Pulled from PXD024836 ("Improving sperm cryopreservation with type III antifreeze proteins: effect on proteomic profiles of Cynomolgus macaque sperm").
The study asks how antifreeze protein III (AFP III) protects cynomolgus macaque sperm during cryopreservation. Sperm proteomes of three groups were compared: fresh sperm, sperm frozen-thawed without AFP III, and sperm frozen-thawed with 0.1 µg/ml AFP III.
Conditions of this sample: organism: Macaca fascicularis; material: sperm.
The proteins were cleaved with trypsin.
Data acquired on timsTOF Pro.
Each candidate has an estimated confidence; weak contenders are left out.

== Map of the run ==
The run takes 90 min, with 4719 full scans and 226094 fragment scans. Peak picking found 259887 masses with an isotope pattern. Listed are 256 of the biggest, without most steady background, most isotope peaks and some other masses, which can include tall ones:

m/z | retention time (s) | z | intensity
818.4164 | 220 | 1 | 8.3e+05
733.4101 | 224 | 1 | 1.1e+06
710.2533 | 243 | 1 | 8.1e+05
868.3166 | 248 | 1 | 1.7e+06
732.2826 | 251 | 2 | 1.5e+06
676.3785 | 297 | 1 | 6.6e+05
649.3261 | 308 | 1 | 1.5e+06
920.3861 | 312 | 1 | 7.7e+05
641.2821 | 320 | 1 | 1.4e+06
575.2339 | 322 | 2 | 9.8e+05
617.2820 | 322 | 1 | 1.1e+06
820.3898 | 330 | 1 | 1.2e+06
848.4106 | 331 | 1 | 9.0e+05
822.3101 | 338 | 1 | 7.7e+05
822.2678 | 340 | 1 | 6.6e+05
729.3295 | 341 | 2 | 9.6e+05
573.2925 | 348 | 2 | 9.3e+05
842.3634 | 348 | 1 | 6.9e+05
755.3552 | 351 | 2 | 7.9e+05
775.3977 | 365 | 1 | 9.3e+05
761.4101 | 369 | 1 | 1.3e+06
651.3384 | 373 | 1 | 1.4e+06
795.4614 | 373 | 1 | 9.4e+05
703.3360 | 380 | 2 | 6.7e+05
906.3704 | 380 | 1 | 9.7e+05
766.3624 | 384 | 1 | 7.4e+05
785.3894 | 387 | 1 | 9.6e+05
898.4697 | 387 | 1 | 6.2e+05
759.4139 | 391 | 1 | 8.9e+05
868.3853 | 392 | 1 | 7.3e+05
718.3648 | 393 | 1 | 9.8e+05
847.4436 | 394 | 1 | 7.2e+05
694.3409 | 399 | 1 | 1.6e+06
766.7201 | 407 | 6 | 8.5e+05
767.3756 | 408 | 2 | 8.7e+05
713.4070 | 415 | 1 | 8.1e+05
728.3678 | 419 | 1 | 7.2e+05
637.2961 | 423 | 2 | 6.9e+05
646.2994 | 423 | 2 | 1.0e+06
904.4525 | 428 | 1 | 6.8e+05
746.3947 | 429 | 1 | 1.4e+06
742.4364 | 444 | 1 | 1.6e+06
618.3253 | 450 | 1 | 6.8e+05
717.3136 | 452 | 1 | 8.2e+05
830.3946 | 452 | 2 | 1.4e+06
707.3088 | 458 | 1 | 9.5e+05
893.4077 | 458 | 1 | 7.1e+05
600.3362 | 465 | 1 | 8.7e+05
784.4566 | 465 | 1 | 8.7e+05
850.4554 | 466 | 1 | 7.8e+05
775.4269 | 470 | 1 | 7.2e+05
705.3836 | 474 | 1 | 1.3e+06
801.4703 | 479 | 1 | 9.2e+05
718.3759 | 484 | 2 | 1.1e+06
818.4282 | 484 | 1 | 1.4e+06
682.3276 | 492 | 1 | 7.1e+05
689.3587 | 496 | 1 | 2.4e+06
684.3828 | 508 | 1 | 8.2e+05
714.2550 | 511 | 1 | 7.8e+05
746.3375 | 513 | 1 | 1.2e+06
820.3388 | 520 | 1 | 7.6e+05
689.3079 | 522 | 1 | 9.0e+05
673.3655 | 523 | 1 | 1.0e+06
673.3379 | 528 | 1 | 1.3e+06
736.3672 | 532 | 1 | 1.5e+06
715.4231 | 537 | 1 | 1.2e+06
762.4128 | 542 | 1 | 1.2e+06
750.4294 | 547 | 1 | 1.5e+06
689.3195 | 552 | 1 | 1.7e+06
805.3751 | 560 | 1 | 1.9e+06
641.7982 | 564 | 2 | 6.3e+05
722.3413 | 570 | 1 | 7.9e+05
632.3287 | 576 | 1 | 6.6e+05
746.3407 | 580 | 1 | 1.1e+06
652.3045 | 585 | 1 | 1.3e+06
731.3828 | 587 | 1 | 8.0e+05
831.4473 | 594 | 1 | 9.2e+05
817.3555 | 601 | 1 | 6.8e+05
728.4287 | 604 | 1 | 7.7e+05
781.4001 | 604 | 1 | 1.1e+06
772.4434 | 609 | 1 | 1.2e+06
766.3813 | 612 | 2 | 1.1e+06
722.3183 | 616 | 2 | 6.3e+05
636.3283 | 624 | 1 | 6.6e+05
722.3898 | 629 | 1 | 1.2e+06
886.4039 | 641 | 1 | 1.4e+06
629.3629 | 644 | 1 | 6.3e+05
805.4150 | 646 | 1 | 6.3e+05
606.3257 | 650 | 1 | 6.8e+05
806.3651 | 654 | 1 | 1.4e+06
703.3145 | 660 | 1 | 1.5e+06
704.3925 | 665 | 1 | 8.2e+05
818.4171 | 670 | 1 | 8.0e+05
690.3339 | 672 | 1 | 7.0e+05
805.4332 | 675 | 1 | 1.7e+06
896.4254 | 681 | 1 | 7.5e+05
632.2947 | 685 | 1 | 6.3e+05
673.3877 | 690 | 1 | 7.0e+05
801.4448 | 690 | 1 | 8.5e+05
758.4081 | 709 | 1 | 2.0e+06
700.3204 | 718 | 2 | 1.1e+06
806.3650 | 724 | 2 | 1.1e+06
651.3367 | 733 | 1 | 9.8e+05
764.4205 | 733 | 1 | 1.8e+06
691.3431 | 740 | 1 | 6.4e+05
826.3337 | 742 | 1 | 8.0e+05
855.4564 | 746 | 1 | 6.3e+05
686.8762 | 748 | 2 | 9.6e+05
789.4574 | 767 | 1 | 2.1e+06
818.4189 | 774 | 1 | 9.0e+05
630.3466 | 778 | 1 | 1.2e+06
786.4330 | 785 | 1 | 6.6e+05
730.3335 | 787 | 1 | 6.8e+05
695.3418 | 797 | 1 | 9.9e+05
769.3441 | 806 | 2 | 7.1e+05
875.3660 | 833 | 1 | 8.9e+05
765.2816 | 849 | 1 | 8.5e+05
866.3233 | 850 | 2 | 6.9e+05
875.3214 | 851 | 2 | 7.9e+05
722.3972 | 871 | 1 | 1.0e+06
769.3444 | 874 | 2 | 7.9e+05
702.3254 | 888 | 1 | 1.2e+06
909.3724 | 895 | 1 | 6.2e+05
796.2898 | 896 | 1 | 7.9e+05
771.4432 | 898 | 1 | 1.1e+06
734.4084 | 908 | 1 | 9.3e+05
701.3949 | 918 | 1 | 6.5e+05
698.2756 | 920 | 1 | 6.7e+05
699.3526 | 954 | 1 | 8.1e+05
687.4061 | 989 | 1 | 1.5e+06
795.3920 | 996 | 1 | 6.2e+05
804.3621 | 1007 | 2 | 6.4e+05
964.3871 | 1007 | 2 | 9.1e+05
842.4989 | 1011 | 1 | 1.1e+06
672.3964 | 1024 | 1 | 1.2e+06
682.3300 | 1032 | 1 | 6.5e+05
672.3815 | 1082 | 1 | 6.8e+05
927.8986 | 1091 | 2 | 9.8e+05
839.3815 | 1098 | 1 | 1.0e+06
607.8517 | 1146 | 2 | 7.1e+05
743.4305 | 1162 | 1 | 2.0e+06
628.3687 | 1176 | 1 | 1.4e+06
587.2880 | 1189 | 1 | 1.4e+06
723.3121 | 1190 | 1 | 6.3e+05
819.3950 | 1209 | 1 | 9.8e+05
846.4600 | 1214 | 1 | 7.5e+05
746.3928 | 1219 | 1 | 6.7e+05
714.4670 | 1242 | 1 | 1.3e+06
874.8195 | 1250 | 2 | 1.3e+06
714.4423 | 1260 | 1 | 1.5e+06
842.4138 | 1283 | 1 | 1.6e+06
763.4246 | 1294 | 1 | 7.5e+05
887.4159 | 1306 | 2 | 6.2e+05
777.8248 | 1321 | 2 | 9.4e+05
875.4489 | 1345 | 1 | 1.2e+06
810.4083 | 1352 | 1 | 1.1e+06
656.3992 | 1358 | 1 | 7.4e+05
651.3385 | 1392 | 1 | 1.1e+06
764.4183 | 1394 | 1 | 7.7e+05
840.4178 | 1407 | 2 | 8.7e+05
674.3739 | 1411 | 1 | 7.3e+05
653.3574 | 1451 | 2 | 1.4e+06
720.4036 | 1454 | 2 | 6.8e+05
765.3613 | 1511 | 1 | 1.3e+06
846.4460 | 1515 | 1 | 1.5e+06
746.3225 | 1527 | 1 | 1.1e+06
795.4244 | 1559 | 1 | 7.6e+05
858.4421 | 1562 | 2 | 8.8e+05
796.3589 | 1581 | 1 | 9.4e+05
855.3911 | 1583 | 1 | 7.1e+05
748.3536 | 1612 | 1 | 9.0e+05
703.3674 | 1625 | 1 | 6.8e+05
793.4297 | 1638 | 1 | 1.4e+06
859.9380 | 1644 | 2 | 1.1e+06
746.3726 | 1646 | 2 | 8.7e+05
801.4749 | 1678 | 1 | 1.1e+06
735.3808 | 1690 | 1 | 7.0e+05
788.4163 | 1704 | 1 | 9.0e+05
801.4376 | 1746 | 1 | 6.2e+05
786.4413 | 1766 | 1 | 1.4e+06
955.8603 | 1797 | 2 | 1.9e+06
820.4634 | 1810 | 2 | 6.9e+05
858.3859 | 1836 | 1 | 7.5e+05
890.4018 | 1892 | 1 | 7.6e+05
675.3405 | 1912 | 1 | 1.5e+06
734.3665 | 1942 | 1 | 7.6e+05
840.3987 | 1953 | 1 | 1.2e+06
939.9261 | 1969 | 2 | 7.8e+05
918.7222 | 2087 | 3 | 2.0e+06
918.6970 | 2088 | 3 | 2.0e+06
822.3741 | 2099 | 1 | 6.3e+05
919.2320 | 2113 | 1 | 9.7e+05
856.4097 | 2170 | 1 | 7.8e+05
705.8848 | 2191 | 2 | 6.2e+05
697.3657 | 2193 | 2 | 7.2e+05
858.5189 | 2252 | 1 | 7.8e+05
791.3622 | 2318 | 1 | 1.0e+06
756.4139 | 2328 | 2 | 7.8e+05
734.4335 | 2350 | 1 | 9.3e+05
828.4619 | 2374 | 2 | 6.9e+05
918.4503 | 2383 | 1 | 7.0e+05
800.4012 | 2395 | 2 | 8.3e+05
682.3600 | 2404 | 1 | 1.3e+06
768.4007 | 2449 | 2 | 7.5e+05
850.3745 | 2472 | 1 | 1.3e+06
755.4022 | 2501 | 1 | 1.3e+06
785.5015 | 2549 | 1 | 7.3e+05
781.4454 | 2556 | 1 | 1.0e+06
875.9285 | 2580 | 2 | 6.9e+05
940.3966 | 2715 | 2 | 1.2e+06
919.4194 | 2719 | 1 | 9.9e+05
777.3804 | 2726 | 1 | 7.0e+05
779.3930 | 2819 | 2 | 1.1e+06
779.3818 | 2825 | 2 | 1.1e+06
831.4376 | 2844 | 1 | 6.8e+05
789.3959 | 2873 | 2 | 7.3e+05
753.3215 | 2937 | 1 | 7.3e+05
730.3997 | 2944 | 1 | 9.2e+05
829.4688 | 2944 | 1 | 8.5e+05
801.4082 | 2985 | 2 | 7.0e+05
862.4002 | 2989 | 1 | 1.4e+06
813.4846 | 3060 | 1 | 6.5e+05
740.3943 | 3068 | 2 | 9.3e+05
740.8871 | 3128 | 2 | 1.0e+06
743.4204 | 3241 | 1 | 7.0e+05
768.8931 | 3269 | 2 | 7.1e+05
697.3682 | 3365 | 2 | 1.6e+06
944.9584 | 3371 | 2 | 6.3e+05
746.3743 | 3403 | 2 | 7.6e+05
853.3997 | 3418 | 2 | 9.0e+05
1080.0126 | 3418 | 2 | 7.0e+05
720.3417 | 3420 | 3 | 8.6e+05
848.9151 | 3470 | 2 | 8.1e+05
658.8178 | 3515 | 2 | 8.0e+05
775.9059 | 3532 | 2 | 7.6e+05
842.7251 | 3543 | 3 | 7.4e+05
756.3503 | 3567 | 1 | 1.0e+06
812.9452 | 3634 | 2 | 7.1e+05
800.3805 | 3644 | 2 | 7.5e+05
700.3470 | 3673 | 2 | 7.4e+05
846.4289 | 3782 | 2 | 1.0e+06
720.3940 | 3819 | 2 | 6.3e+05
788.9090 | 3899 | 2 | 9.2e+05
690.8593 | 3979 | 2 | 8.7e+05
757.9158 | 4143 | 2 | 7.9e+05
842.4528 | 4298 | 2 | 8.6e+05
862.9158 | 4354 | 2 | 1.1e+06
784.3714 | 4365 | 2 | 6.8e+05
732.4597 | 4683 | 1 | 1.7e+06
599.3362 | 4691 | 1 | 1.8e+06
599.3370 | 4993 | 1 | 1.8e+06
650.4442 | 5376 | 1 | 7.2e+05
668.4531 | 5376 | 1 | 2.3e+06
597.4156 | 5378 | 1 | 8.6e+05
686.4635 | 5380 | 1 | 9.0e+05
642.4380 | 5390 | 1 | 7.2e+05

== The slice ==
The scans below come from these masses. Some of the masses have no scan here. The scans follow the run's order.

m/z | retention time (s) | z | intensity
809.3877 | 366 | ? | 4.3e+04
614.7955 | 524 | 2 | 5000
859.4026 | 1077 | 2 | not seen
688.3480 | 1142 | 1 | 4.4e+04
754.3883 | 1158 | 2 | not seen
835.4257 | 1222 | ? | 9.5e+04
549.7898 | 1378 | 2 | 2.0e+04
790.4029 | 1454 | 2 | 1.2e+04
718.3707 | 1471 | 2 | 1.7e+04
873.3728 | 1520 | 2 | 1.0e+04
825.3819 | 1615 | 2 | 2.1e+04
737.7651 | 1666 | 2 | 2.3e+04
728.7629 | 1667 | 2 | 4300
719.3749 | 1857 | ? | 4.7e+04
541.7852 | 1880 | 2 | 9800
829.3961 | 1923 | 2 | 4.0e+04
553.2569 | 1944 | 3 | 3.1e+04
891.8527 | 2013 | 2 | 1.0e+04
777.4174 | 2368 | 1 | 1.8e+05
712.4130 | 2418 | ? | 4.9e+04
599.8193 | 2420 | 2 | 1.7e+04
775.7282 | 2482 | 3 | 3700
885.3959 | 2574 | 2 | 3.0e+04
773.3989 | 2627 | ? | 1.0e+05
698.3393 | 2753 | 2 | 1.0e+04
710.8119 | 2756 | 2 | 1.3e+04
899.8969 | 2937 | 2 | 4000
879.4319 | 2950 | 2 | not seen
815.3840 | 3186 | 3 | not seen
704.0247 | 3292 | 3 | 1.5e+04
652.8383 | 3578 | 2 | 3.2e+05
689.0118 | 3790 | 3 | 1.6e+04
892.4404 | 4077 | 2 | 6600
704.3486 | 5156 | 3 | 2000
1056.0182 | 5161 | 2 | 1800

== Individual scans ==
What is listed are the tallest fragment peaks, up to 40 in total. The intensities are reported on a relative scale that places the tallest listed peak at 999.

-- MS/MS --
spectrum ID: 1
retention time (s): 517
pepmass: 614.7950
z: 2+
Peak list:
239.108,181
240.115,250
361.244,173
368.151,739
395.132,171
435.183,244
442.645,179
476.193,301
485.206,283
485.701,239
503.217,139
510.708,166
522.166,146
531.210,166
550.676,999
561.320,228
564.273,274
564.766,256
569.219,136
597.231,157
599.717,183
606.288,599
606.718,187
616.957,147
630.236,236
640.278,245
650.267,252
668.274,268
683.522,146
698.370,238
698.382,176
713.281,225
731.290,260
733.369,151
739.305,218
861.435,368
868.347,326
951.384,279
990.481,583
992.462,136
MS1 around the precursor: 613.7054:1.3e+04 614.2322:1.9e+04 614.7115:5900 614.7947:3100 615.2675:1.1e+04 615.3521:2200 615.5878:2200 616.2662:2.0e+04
Leading candidate: THEYHAETIK
Reliability: near certain, 99%
Peaks accounted for: 239.108 b2, 361.244 y3, 368.151 b3, 476.193 b8-H2O 2+, 485.206 b8 2+, 503.217 a4, 531.210 b4, 561.320 y5, 564.273 y9 2+, 606.288 precursor-NH3 2+, 640.278 a5, 650.267 b5-H2O, 668.274 b5, 698.382 y6, 739.305 b6, 861.435 y7, 868.347 b7, 951.384 b8-H2O, 990.481 y8

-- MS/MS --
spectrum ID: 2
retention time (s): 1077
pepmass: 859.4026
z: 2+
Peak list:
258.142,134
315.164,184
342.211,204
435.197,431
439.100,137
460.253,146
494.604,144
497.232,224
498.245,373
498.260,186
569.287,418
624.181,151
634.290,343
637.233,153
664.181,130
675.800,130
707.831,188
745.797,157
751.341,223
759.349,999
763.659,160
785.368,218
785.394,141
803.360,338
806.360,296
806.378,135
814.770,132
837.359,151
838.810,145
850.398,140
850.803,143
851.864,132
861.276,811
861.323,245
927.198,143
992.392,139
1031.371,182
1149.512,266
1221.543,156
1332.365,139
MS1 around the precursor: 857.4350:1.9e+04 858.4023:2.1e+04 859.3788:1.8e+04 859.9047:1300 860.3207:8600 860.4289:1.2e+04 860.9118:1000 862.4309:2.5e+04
Leading candidate: LSPAEAQSQTAAGAMER
Reliability: very likely, 90%
Peaks accounted for: 435.197 y3, 497.232 int. PAEAQ, 498.245 b5, 569.287 b6, 634.290 y6, 759.349 y15 2+, 806.378 y8, 850.398 precursor-H2O 2+, 1149.512 y11

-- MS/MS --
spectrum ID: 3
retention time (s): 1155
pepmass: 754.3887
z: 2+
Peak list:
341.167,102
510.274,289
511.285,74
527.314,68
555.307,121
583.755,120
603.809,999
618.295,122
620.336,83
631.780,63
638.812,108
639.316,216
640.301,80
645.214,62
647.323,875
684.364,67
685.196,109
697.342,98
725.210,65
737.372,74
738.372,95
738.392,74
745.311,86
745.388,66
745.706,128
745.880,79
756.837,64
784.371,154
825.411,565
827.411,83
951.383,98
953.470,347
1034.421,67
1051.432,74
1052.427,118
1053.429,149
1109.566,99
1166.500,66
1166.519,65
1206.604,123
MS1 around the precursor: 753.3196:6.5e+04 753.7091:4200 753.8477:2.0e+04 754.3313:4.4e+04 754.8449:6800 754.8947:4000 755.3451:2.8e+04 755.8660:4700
Leading candidate: TISPGVQSVEPTHR
Reliability: near certain, 99%
Peaks accounted for: 510.274 y4, 527.314 a6, 555.307 b6, 603.809 y11 2+, 638.812 y12-NH3 2+, 639.316 y5, 647.323 y12 2+, 738.392 y6, 745.388 precursor-H2O 2+, 745.880 precursor-NH3 2+, 825.411 y7, 953.470 y8, 1109.566 y10, 1206.604 y11

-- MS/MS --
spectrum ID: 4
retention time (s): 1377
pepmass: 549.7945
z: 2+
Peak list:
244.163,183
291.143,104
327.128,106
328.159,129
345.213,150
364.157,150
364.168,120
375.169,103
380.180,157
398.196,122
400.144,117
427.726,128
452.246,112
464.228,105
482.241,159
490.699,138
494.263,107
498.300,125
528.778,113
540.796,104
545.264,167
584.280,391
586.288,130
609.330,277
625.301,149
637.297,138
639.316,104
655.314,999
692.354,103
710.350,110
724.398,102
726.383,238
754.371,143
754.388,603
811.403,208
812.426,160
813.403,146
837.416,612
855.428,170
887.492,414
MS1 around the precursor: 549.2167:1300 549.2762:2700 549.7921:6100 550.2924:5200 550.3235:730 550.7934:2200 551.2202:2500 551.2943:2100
Leading candidate: QT[Dehydrated]VSWAVTPK
Reliability: very likely, 85%
Peaks accounted for: 244.163 y2, 345.213 y3, 398.196 b4, 498.300 y5-NH3, 540.796 precursor-H2O 2+, 584.280 b5, 637.297 b6-H2O, 655.314 b6, 726.383 a7, 754.388 b7, 837.416 b8-H2O, 855.428 b8, 887.492 y8

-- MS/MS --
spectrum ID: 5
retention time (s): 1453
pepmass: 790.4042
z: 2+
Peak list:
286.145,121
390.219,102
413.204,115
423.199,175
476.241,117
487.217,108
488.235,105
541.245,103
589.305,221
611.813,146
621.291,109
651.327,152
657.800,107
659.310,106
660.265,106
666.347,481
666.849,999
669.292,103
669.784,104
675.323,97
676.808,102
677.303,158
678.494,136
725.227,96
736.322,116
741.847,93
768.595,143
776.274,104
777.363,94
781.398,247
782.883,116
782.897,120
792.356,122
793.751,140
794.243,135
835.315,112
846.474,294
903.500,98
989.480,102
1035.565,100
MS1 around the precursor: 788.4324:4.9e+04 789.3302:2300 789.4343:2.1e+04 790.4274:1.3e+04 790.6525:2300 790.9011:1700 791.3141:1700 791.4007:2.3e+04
Leading candidate: TFPGHHGPVYALQR
Reliability: likely, 75%
Peaks accounted for: 286.145 y2-NH3, 589.305 y10 2+, 659.310 b6-H2O, 666.347 y12 2+, 677.303 b6, 781.398 precursor-H2O 2+, 846.474 y7, 903.500 y8

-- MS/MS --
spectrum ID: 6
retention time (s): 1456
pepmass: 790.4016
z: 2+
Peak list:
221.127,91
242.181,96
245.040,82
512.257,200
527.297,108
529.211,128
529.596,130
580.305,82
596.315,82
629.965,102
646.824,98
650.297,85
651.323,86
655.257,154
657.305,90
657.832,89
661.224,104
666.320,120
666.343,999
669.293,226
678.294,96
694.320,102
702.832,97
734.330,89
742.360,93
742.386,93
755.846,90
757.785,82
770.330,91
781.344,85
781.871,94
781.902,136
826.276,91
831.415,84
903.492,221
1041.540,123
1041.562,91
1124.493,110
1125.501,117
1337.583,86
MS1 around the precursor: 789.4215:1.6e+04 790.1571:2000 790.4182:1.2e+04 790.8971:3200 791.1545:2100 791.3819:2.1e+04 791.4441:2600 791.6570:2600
Leading candidate: TFPGHHGPVYALQR
Reliability: toss-up, 45%
Peaks accounted for: 221.127 a2, 657.832 y12-NH3 2+, 666.343 y12 2+, 734.330 b7, 781.902 precursor-NH3 2+, 903.492 y8

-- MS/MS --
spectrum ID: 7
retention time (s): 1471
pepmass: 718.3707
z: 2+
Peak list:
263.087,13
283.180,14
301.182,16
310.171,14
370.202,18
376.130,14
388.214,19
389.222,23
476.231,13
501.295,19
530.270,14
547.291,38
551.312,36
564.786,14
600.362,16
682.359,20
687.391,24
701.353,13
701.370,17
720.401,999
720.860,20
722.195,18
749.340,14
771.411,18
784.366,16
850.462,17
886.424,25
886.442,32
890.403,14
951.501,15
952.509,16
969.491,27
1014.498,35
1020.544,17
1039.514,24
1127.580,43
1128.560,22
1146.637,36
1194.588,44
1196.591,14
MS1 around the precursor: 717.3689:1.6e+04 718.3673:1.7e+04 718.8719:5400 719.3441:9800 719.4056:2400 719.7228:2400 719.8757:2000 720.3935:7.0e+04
Leading candidate: LQNETYSVLSPGK
Reliability: very likely, 90%
Peaks accounted for: 301.182 y3, 370.202 y4-H2O, 388.214 y4, 501.295 y5, 600.362 y6, 687.391 y7, 749.340 b6, 850.462 y8, 951.501 y9, 952.509 y9 iso1, 1194.588 y11

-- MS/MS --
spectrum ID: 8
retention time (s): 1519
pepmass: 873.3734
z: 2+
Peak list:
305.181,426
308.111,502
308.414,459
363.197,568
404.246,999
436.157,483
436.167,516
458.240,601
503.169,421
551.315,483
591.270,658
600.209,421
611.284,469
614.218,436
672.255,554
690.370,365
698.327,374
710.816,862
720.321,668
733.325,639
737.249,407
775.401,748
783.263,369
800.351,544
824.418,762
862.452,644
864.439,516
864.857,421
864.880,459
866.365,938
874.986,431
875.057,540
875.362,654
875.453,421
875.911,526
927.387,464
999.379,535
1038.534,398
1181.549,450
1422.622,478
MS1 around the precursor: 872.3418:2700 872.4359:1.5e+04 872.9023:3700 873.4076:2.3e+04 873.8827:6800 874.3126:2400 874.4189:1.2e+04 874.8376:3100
Leading candidate: FC[Carbamidomethyl]QEN[Deamidated]GFSSHFVSAK
Reliability: very likely, 90%
Peaks accounted for: 305.181 y3, 308.111 b2, 404.246 y4, 436.167 b3, 551.315 y5, 591.270 y11 2+, 710.816 y13-H2O 2+, 737.249 b6, 775.401 y7, 862.452 y8, 864.880 precursor-NH3 2+, 1181.549 y11

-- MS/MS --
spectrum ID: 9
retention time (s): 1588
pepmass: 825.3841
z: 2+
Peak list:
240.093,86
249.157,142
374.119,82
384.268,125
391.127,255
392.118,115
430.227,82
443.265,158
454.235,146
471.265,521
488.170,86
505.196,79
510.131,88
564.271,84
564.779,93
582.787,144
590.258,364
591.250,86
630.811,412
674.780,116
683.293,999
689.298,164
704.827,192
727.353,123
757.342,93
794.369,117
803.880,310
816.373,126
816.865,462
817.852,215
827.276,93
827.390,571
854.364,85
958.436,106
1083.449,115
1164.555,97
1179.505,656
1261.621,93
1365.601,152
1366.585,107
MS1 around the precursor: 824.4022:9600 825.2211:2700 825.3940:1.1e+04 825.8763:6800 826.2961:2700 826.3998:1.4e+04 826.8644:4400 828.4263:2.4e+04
Leading candidate: K[Carbamyl]IWPTEC[Carbamidomethyl]QTGQMK
Reliability: long shot, 35%
Peaks accounted for: 391.127 int. TEC[Carbamidomethyl], 443.265 a3, 454.235 b3-NH3, 471.265 b3, 564.271 y5, 590.258 y10 2+, 674.780 y11-NH3 2+, 683.293 y11 2+, 816.373 precursor-H2O 2+, 816.865 precursor-NH3 2+, 958.436 b7, 1179.505 y10, 1365.601 y11

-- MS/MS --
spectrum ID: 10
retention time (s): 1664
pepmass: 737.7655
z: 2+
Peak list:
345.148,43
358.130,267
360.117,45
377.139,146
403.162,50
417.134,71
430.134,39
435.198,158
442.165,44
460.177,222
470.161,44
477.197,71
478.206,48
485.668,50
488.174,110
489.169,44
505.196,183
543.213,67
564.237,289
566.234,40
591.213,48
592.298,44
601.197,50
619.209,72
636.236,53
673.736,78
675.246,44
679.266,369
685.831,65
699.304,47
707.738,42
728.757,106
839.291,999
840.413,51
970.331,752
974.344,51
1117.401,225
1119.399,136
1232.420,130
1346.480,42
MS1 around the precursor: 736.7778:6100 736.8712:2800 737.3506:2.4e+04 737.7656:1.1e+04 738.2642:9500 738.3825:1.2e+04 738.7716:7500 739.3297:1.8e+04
Leading candidate: GANDFMC[Carbamidomethyl]DEMER
Reliability: near certain, 99%
Peaks accounted for: 358.130 b4, 377.139 int. NDF, 435.198 y3, 485.668 y7 2+, 488.174 b5-NH3, 505.196 b5, 564.237 y4, 619.209 b6-NH3, 636.236 b6, 673.736 y10 2+, 679.266 y5, 728.757 precursor-H2O 2+, 839.291 y6, 970.331 y7, 1117.401 y8, 1232.420 y9

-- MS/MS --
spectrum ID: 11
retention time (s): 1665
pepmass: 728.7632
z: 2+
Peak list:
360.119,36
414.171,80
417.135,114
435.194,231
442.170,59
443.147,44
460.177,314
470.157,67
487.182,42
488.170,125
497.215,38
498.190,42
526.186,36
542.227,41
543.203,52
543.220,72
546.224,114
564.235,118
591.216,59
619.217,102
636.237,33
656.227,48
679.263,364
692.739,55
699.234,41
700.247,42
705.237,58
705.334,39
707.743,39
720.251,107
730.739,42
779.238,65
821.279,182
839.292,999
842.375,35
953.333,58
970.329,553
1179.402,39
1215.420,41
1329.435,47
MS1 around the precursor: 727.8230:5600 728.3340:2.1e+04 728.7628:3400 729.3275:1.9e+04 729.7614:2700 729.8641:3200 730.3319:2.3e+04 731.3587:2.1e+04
Compared with scan 10, the neutral mass is about 18.00 Da lighter. The peaks in common include scan 10's y3, y4, y5, y6 and y7. Moved by the same mass: that scan's b5 to 487.182.
Leading candidate: GAND[Dehydrated]FMC[Carbamidomethyl]DEMER
Reliability: likely, 70%
Peaks accounted for: 435.194 y3, 470.157 b5-NH3, 487.182 b5, 546.224 y4-H2O, 564.235 y4, 656.227 y10-NH3 2+, 679.263 y5, 700.247 y11 2+, 720.251 precursor-NH3 2+, 821.279 y6-H2O, 839.292 y6, 970.329 y7

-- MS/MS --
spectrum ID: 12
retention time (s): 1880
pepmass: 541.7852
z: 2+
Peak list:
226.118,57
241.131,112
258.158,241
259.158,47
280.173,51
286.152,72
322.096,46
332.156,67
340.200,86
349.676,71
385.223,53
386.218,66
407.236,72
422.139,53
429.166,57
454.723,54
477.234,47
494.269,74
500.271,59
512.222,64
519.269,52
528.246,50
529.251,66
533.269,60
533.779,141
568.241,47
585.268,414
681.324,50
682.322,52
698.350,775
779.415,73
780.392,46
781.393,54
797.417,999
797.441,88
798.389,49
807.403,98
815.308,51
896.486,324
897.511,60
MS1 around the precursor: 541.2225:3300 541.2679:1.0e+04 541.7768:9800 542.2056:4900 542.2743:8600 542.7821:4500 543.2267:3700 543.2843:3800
Leading candidate: WVVLGHSER
Reliability: near certain, 99%
Peaks accounted for: 258.158 a2, 286.152 b2, 349.676 y6 2+, 385.223 b3, 407.236 int. VLGH, 528.246 y4, 533.269 precursor-NH3 2+, 568.241 y5-NH3, 585.268 y5, 681.324 y6-NH3, 698.350 y6, 779.415 b7, 780.392 y7-NH3, 797.417 y7, 896.486 y8

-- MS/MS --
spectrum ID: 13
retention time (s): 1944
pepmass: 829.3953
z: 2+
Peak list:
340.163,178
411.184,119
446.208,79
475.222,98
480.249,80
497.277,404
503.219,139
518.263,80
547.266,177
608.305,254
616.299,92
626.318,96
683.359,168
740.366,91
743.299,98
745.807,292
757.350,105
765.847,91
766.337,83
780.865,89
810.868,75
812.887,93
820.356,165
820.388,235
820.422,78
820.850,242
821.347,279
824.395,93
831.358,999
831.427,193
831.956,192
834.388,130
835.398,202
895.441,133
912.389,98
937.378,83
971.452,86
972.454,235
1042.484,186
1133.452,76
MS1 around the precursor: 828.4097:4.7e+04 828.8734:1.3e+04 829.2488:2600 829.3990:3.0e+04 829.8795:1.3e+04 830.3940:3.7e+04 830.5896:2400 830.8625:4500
Leading candidate: PQNYLAHTWVADDK
Reliability: near certain, 99%
Peaks accounted for: 340.163 b3, 475.222 a4, 503.219 b4, 547.266 y5, 616.299 b5, 780.865 y13 2+, 820.388 precursor-H2O 2+, 824.395 b7, 834.388 y7, 971.452 y8, 1042.484 y9

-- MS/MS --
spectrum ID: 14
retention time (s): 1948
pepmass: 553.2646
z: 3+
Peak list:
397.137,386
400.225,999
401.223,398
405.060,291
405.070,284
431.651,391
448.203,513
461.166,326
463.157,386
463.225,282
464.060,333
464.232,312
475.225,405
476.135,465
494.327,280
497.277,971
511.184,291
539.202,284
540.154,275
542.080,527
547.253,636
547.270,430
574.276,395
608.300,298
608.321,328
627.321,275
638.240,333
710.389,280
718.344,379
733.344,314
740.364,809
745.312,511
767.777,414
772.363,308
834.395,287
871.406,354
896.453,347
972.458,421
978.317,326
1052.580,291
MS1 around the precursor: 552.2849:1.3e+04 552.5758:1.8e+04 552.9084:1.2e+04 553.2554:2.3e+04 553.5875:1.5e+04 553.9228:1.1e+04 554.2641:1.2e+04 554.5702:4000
Leading candidate: PQNYLAHTWVADDK
Reliability: likely, 70%
Peaks accounted for: 448.203 y4, 463.225 b8 2+, 547.270 y5, 733.344 y6, 772.363 y13-NH3 2+, 834.395 y7

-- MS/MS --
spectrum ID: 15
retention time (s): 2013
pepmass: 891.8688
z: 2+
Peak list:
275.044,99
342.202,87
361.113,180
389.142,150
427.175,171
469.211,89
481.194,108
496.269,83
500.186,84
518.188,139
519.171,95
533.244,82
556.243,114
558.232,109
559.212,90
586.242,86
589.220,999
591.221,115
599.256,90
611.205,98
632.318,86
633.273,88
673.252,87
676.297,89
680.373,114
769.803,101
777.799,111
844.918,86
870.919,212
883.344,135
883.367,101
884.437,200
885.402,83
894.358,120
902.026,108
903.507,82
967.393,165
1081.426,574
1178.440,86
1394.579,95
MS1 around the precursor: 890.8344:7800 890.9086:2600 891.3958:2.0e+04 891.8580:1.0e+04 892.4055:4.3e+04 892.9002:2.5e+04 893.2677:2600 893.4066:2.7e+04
Leading candidate: DLC[Carbamidomethyl]EAIDSEGHSYMR
Reliability: very likely, 90%
Peaks accounted for: 361.113 int. C[Carbamidomethyl]EA, 389.142 b3, 469.211 y3, 518.188 b4, 556.243 y4, 589.220 b5, 633.273 y11 2+, 777.799 y13 2+, 883.344 precursor-NH3 2+, 1081.426 y9, 1394.579 y12

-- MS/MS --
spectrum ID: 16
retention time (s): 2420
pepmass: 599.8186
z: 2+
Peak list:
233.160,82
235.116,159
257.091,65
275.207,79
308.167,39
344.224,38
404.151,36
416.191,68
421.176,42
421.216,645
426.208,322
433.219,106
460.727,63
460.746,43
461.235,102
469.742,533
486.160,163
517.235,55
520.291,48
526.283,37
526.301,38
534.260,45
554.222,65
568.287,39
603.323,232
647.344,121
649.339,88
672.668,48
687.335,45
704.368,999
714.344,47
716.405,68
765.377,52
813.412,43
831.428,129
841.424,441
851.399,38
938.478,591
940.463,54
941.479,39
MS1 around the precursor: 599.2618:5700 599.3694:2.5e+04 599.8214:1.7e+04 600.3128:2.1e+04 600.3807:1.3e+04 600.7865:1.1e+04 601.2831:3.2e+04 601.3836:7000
Leading candidate: FIPHGLIMDR
Reliability: near certain, 99%
Peaks accounted for: 233.160 a2, 235.116 int. PH, 308.167 int. HGL, 404.151 y3-NH3, 421.176 y3, 421.216 y7 2+, 469.742 y8 2+, 517.235 y4-NH3, 526.283 y9 2+, 534.260 y4, 647.344 y5, 649.339 int. PHGLIM, 687.335 y6-NH3, 704.368 y6, 841.424 y7, 938.478 y8

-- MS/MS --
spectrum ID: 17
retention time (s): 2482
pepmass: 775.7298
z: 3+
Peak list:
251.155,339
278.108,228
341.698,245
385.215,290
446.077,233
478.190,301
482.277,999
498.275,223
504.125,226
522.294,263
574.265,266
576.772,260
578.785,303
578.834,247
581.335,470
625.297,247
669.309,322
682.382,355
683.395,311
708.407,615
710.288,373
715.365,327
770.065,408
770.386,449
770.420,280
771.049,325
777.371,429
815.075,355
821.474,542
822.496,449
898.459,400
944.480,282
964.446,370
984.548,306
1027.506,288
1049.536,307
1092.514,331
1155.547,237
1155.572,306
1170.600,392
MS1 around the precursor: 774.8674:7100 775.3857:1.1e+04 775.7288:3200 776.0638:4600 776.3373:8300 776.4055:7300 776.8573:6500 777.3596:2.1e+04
Leading candidate: NLNRPILYGEQEESTVHIGR
Reliability: near certain, 99%
Peaks accounted for: 341.698 y6 2+, 385.215 y7 2+, 478.190 int. YGEQ, 482.277 y4, 498.275 b4, 581.335 y5, 682.382 y6, 708.407 b6, 770.065 precursor-NH3 3+, 821.474 b7, 898.459 y8, 984.548 b8, 1027.506 y9, 1049.536 y18 2+, 1155.572 y10, 1170.600 b10

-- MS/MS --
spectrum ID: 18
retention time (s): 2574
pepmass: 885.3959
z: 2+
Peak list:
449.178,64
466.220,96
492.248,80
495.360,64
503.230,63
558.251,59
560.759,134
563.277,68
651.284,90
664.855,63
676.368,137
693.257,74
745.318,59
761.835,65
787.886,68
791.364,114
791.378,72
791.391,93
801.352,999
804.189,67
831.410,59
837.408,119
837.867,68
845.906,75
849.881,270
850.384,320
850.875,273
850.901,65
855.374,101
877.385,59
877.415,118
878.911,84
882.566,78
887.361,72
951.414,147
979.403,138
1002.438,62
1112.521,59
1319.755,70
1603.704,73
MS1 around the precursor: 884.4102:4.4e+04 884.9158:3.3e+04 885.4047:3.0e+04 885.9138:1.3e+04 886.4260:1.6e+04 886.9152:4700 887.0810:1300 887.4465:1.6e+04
Leading candidate: APPPEALDC[Carbamidomethyl]PAC[Carbamidomethyl]C[Carbamidomethyl]LAK
Reliability: near certain, 99%
Peaks accounted for: 492.248 b5, 563.277 b6, 651.284 y5, 676.368 b7, 791.391 b8, 801.352 y14 2+, 849.881 y15 2+, 850.384 y15 2+ iso1, 951.414 b9, 979.403 y8

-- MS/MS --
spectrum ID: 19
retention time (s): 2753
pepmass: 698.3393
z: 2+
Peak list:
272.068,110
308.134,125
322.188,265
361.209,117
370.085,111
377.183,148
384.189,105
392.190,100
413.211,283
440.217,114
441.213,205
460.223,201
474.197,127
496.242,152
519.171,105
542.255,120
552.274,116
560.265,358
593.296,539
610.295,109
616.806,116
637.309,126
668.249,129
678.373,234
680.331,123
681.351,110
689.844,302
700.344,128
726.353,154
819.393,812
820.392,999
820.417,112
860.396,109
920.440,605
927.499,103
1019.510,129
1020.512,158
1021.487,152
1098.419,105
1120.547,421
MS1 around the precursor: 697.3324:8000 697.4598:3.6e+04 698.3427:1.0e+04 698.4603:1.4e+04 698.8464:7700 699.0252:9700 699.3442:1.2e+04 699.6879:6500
Leading candidate: QFTVTPEGVDFR
Reliability: near certain, 99%
Peaks accounted for: 322.188 y2, 377.183 b3, 552.274 y10-NH3 2+, 560.265 b5-NH3, 593.296 y5, 689.844 precursor-NH3 2+, 819.393 y7, 860.396 b8, 920.440 y8, 1019.510 y9, 1020.512 y9 iso1, 1120.547 y10

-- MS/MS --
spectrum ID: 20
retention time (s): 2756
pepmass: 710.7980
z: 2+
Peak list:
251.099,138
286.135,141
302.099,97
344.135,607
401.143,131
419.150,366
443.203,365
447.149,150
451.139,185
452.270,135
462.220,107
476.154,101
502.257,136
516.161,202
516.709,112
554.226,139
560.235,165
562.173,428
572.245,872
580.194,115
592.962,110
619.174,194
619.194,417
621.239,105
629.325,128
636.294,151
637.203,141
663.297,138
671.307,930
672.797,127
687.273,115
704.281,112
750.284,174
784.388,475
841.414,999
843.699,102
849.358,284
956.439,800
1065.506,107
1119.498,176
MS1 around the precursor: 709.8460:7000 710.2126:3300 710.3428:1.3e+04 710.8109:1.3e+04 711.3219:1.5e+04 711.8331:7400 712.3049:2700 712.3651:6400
Leading candidate: EGDYDGLVEVMGH
Reliability: near certain, 99%
Peaks accounted for: 286.135 int. DGL, 302.099 b3, 344.135 y3, 443.203 y4, 447.149 b4-H2O, 451.139 int. GDYD, 554.226 y5-H2O, 562.173 b5-H2O, 572.245 y5, 619.194 b6-H2O, 637.203 b6, 671.307 y6, 750.284 b7, 784.388 y7, 841.414 y8, 849.358 b8, 956.439 y9, 1119.498 y10

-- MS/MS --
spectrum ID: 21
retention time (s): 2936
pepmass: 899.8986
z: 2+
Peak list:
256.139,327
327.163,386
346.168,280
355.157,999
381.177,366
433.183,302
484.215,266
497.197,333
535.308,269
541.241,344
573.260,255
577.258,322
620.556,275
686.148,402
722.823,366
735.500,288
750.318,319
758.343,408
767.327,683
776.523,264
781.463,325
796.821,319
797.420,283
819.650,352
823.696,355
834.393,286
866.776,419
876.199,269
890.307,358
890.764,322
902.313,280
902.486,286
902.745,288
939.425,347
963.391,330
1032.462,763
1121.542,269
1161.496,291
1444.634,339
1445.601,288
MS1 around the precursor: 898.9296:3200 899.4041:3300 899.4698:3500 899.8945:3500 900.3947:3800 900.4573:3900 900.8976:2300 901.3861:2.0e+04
Leading candidate: PADAPWEAQNAAEWDK
Reliability: likely, 80%
Peaks accounted for: 327.163 a4, 355.157 b4, 484.215 int. APWE, 577.258 y4, 722.823 y12 2+, 758.343 y13 2+, 767.327 b7, 1032.462 y9, 1161.496 y10, 1444.634 y12

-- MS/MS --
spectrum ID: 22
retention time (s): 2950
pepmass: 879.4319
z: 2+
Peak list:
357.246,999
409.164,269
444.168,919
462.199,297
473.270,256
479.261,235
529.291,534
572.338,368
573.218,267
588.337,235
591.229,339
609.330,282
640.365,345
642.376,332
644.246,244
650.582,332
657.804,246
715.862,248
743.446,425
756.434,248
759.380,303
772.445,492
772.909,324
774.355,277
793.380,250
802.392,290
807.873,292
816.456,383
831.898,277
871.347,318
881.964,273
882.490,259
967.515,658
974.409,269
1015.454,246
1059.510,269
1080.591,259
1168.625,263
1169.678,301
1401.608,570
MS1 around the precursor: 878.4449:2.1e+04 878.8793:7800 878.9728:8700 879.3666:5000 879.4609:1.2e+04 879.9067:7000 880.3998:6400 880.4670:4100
Leading candidate: C[Carbamidomethyl]PWERQASLASPSLR
Reliability: long shot, 25%
Peaks accounted for: 444.168 b3, 573.218 b4, 743.446 y7, 1015.454 b8, 1168.625 y11-NH3

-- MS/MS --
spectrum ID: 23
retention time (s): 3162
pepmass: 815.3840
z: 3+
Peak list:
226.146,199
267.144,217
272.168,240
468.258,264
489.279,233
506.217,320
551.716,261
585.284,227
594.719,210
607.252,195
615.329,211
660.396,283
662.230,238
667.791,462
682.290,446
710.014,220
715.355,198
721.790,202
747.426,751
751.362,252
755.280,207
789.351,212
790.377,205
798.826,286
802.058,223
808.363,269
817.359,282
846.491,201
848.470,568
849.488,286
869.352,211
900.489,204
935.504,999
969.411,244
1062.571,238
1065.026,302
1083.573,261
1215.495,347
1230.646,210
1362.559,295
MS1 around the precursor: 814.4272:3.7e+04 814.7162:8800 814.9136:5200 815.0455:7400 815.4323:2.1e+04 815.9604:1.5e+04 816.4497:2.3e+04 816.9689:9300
Leading candidate: GEMM[Oxidation]DLQHGSLFFSTSK[Carbamyl]ITAGK
Reliability: long shot, 20%
Lower-ranked matches: GEM[Oxidation]MDLQHGSLFFSTSK[Carbamyl]ITAGK - long shot, 15%
The peaks do not settle the modification site.
Peaks accounted for (top candidate): 468.258 y9 2+, 551.716 b10 2+, 615.329 y11 2+, 660.396 y6, 747.426 y7, 798.826 b14 2+, 848.470 y8, 935.504 y9, 969.411 b17-H2O 2+, 1215.495 b11, 1362.559 b12

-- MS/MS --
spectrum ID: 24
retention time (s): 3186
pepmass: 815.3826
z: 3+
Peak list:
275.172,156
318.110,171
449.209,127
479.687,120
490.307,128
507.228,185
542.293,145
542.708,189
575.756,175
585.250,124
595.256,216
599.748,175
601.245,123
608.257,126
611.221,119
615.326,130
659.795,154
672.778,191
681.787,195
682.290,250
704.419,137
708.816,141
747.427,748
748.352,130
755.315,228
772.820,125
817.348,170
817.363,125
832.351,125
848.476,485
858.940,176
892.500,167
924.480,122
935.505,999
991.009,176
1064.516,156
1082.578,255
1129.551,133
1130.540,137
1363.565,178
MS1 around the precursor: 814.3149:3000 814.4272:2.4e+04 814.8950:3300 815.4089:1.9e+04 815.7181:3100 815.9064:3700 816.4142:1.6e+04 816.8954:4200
Leading candidate: GEMM[Oxidation]DLQHGSLFFSTSK[Carbamyl]ITAGK
Reliability: long shot, 30%
Lower-ranked matches: GEMM[Oxidation]DLQHGSLFFSTSKITAGK[Carbamyl] - long shot, 5%
The peaks do not settle the modification site.
Peaks accounted for (top candidate): 275.172 y3, 318.110 b3, 479.687 b8 2+, 542.708 b10-H2O 2+, 599.748 b11-NH3 2+, 608.257 b11 2+, 615.326 y11 2+, 672.778 b12-H2O 2+, 681.787 b12 2+, 682.290 b12 2+ iso1, 747.427 y7, 755.315 b13 2+, 848.476 y8, 924.480 y17-NH3 2+, 935.505 y9, 1082.578 y10, 1129.551 y20 2+

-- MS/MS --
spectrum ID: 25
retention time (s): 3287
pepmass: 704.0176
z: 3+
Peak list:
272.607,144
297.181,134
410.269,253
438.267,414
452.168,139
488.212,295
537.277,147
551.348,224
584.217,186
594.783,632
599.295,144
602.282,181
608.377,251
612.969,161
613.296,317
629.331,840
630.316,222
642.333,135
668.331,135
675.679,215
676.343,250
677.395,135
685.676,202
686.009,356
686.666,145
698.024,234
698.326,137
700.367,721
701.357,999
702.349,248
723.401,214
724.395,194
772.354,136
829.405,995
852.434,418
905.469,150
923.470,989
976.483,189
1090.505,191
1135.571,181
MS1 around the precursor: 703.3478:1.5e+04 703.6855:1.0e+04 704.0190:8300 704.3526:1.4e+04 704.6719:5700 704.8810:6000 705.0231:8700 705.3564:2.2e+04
Leading candidate: PGGLLLGDEAPNFEANT[Dehydrated]TVGR
Reliability: toss-up, 45%
Lower-ranked matches: PGGLLLGDEAPNFEANTT[Dehydrated]VGR - toss-up, 45%
The peaks do not settle the modification site.
Peaks accounted for (top candidate): 410.269 a5, 438.267 b5, 488.212 int. PNFE, 551.348 b6, 608.377 b7, 629.331 y6, 698.024 precursor-H2O 3+, 700.367 y7, 723.401 b8, 829.405 y8, 852.434 b9, 905.469 b10-H2O, 923.470 b10, 976.483 y9, 1090.505 y10

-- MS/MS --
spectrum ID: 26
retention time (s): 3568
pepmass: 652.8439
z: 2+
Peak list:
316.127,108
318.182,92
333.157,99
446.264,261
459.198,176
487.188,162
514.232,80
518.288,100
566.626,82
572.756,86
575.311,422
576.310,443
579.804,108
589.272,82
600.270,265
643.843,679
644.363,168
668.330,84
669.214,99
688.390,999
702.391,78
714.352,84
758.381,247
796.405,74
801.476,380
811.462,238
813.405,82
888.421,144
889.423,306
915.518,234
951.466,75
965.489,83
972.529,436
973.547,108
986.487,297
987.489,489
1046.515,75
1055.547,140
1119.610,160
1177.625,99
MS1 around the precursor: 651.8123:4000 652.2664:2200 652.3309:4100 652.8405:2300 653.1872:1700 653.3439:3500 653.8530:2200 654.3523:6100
Leading candidate: QGFGNLLEGLTR
Reliability: near certain, 99%
Peaks accounted for: 316.127 b3-NH3, 333.157 b3, 446.264 y4, 487.188 b5-NH3, 575.311 y5, 579.804 y11-H2O 2+, 600.270 b6-NH3, 643.843 precursor-H2O 2+, 688.390 y6, 801.476 y7, 915.518 y8, 972.529 y9, 1119.610 y10

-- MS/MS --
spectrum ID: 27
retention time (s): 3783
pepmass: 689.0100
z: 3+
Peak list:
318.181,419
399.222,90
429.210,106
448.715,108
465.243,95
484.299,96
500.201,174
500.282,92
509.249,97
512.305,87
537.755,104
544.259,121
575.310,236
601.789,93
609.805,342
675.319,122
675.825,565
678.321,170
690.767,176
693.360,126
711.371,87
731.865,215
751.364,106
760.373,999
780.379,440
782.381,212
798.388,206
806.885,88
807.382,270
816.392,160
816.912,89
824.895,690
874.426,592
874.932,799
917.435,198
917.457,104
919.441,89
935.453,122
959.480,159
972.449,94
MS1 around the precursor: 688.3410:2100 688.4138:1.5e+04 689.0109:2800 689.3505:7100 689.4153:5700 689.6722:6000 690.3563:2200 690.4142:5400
Leading candidate: unknown

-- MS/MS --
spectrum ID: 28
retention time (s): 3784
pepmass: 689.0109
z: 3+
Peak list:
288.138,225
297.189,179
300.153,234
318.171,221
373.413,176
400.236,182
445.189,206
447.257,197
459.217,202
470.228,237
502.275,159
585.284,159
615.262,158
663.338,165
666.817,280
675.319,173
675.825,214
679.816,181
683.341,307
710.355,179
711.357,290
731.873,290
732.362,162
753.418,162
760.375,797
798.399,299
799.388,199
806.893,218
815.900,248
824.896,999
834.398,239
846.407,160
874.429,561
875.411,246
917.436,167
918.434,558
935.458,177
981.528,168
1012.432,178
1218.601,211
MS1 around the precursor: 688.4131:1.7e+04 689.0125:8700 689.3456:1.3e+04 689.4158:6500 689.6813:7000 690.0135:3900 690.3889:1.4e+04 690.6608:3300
Leading candidate: FGIVEGLMTT[Dehydrated]VHSYTATQK
Reliability: toss-up, 40%
Lower-ranked matches: FGIVEGLMT[Dehydrated]TVHSYTATQK - toss-up, 40%
The peaks do not settle the modification site.
Peaks accounted for (top candidate): 300.153 int. EGL, 447.257 y4, 459.217 y8-H2O 2+, 666.817 y12-NH3 2+, 675.319 y12 2+, 675.825 y12 2+ iso1, 683.341 precursor-NH3 3+, 711.357 y6, 731.873 y13 2+, 760.375 y14 2+, 798.399 y7, 815.900 y15-H2O 2+, 824.896 y15 2+, 874.429 y16 2+, 917.436 y8-H2O, 918.434 y8-NH3, 935.458 y8, 1218.601 y11

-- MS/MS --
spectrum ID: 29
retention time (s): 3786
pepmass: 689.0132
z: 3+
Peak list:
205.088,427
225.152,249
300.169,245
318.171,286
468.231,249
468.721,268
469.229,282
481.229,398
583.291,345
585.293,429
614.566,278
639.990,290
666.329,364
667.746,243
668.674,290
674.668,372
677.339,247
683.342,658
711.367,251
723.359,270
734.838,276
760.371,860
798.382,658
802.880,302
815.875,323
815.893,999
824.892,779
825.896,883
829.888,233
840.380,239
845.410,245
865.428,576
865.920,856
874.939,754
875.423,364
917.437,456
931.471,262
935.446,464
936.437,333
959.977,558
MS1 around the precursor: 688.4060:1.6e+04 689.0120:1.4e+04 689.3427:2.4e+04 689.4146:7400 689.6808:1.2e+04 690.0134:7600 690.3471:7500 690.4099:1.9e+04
Leading candidate: FGIVEGLMT[Dehydrated]TVHSYTATQK
Reliability: long shot, 20%
Lower-ranked matches: FGIVEGLMTT[Dehydrated]VHSYTATQK - long shot, 20%
The peaks do not settle the modification site.
Peaks accounted for (top candidate): 300.169 b3-H2O, 318.171 b3, 468.231 y8 2+, 583.291 y16 3+, 585.293 b6-H2O, 639.990 y18 3+, 666.329 y12-H2O 2+, 683.342 precursor-NH3 3+, 711.367 y6, 723.359 y13-NH3 2+, 760.371 y14 2+, 798.382 y7, 815.893 y15-H2O 2+, 824.892 y15 2+, 845.410 b16 2+, 865.428 y16-H2O 2+, 865.920 y16-NH3 2+, 917.437 y8-H2O, 935.446 y8, 959.977 b18 2+

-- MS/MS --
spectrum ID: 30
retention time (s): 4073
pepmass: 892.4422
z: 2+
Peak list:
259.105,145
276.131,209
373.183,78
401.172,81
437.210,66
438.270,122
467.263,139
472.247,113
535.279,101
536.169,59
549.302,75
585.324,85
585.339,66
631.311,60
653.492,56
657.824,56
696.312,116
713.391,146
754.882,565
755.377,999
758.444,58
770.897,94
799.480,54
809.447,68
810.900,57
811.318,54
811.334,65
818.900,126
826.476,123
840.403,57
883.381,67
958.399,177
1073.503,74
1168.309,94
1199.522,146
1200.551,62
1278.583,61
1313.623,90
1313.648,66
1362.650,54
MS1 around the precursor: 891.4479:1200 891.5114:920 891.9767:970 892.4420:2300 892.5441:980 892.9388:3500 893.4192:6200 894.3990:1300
Leading candidate: FQPVIQLFDDN[Deamidated]GYVK
Reliability: very likely, 90%
Peaks accounted for: 259.105 b2-NH3, 276.131 b2, 373.183 b3, 472.247 b4, 585.339 b5, 696.312 y6, 713.391 b6, 754.882 y13 2+, 755.377 y13 2+ iso1, 809.447 b7-NH3, 811.334 y7, 818.900 y14 2+, 826.476 b7, 958.399 y8, 1199.522 y10

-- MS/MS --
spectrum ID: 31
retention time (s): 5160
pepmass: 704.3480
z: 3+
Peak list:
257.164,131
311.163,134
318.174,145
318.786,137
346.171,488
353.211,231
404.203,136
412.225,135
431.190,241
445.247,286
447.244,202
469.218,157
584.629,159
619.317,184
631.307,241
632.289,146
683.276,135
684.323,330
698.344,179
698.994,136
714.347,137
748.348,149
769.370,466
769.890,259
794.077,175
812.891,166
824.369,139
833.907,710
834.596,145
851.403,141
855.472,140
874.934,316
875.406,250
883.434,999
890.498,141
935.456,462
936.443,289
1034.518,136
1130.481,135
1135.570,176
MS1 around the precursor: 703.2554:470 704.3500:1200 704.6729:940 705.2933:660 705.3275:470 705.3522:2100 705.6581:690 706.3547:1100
Leading candidate: [Formyl]-FGIVEGLMTTVHSYTATQK
Reliability: toss-up, 40%
Peaks accounted for: 346.171 b3, 445.247 b4, 631.307 b6, 684.323 y12 2+, 698.344 precursor-H2O 3+, 833.907 y15 2+, 874.934 y16-NH3 2+, 883.434 y16 2+, 935.456 y8, 1034.518 y9, 1135.570 y10

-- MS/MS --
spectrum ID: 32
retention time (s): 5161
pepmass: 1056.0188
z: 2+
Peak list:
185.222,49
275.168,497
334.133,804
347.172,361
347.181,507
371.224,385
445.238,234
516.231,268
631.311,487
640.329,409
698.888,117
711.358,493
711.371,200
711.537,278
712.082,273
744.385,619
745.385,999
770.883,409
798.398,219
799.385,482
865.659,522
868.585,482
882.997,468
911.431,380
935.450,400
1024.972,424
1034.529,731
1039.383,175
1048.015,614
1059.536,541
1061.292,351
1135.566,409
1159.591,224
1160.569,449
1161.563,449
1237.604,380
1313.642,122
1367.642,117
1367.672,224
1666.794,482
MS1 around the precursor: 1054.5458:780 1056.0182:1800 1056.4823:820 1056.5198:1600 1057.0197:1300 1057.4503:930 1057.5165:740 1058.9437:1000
Leading candidate: [Formyl]-FGIVEGLMTTVHSYTATQK
Reliability: very likely, 85%
Peaks accounted for: 275.168 y2, 445.238 b4, 631.311 b6, 711.371 y6, 744.385 b7, 798.398 y7, 935.450 y8, 1034.529 y9, 1059.536 b10-H2O, 1135.566 y10, 1313.642 b12, 1367.672 y12, 1666.794 y15

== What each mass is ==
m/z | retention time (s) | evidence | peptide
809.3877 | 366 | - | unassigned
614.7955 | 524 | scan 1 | THEYHAETIK
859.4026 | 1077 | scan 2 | LSPAEAQSQTAAGAMER
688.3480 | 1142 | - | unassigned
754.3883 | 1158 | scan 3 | TISPGVQSVEPTHR
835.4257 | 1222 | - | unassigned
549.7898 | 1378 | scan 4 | QT[Dehydrated]VSWAVTPK
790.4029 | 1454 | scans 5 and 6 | TFPGHHGPVYALQR (uncertain)
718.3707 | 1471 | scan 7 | LQNETYSVLSPGK
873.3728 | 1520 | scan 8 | FC[Carbamidomethyl]QEN[Deamidated]GFSSHFVSAK
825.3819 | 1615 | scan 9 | K[Carbamyl]IWPTEC[Carbamidomethyl]QTGQMK (only a guess)
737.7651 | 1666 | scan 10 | GANDFMC[Carbamidomethyl]DEMER
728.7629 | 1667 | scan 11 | GAND[Dehydrated]FMC[Carbamidomethyl]DEMER (uncertain)
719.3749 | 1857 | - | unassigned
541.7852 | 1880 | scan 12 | WVVLGHSER
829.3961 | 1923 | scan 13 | PQNYLAHTWVADDK
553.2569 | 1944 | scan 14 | PQNYLAHTWVADDK (uncertain)
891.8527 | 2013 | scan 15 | DLC[Carbamidomethyl]EAIDSEGHSYMR
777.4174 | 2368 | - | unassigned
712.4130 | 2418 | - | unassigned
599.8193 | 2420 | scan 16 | FIPHGLIMDR
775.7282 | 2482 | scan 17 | NLNRPILYGEQEESTVHIGR
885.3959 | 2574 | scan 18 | APPPEALDC[Carbamidomethyl]PAC[Carbamidomethyl]C[Carbamidomethyl]LAK
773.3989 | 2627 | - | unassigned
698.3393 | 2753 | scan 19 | QFTVTPEGVDFR
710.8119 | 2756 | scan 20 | EGDYDGLVEVMGH
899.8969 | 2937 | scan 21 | PADAPWEAQNAAEWDK (uncertain)
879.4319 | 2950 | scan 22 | C[Carbamidomethyl]PWERQASLASPSLR (only a guess)
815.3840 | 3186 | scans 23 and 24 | GEMM[Oxidation]DLQHGSLFFSTSK[Carbamyl]ITAGK (only a guess)
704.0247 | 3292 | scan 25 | PGGLLLGDEAPNFEANT[Dehydrated]TVGR (site uncertain)
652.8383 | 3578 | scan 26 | QGFGNLLEGLTR
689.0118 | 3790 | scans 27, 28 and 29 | FGIVEGLMTT[Dehydrated]VHSYTATQK (site uncertain)
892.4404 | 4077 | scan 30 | FQPVIQLFDDN[Deamidated]GYVK
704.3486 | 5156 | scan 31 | [Formyl]-FGIVEGLMTTVHSYTATQK (only a guess)
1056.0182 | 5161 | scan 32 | [Formyl]-FGIVEGLMTTVHSYTATQK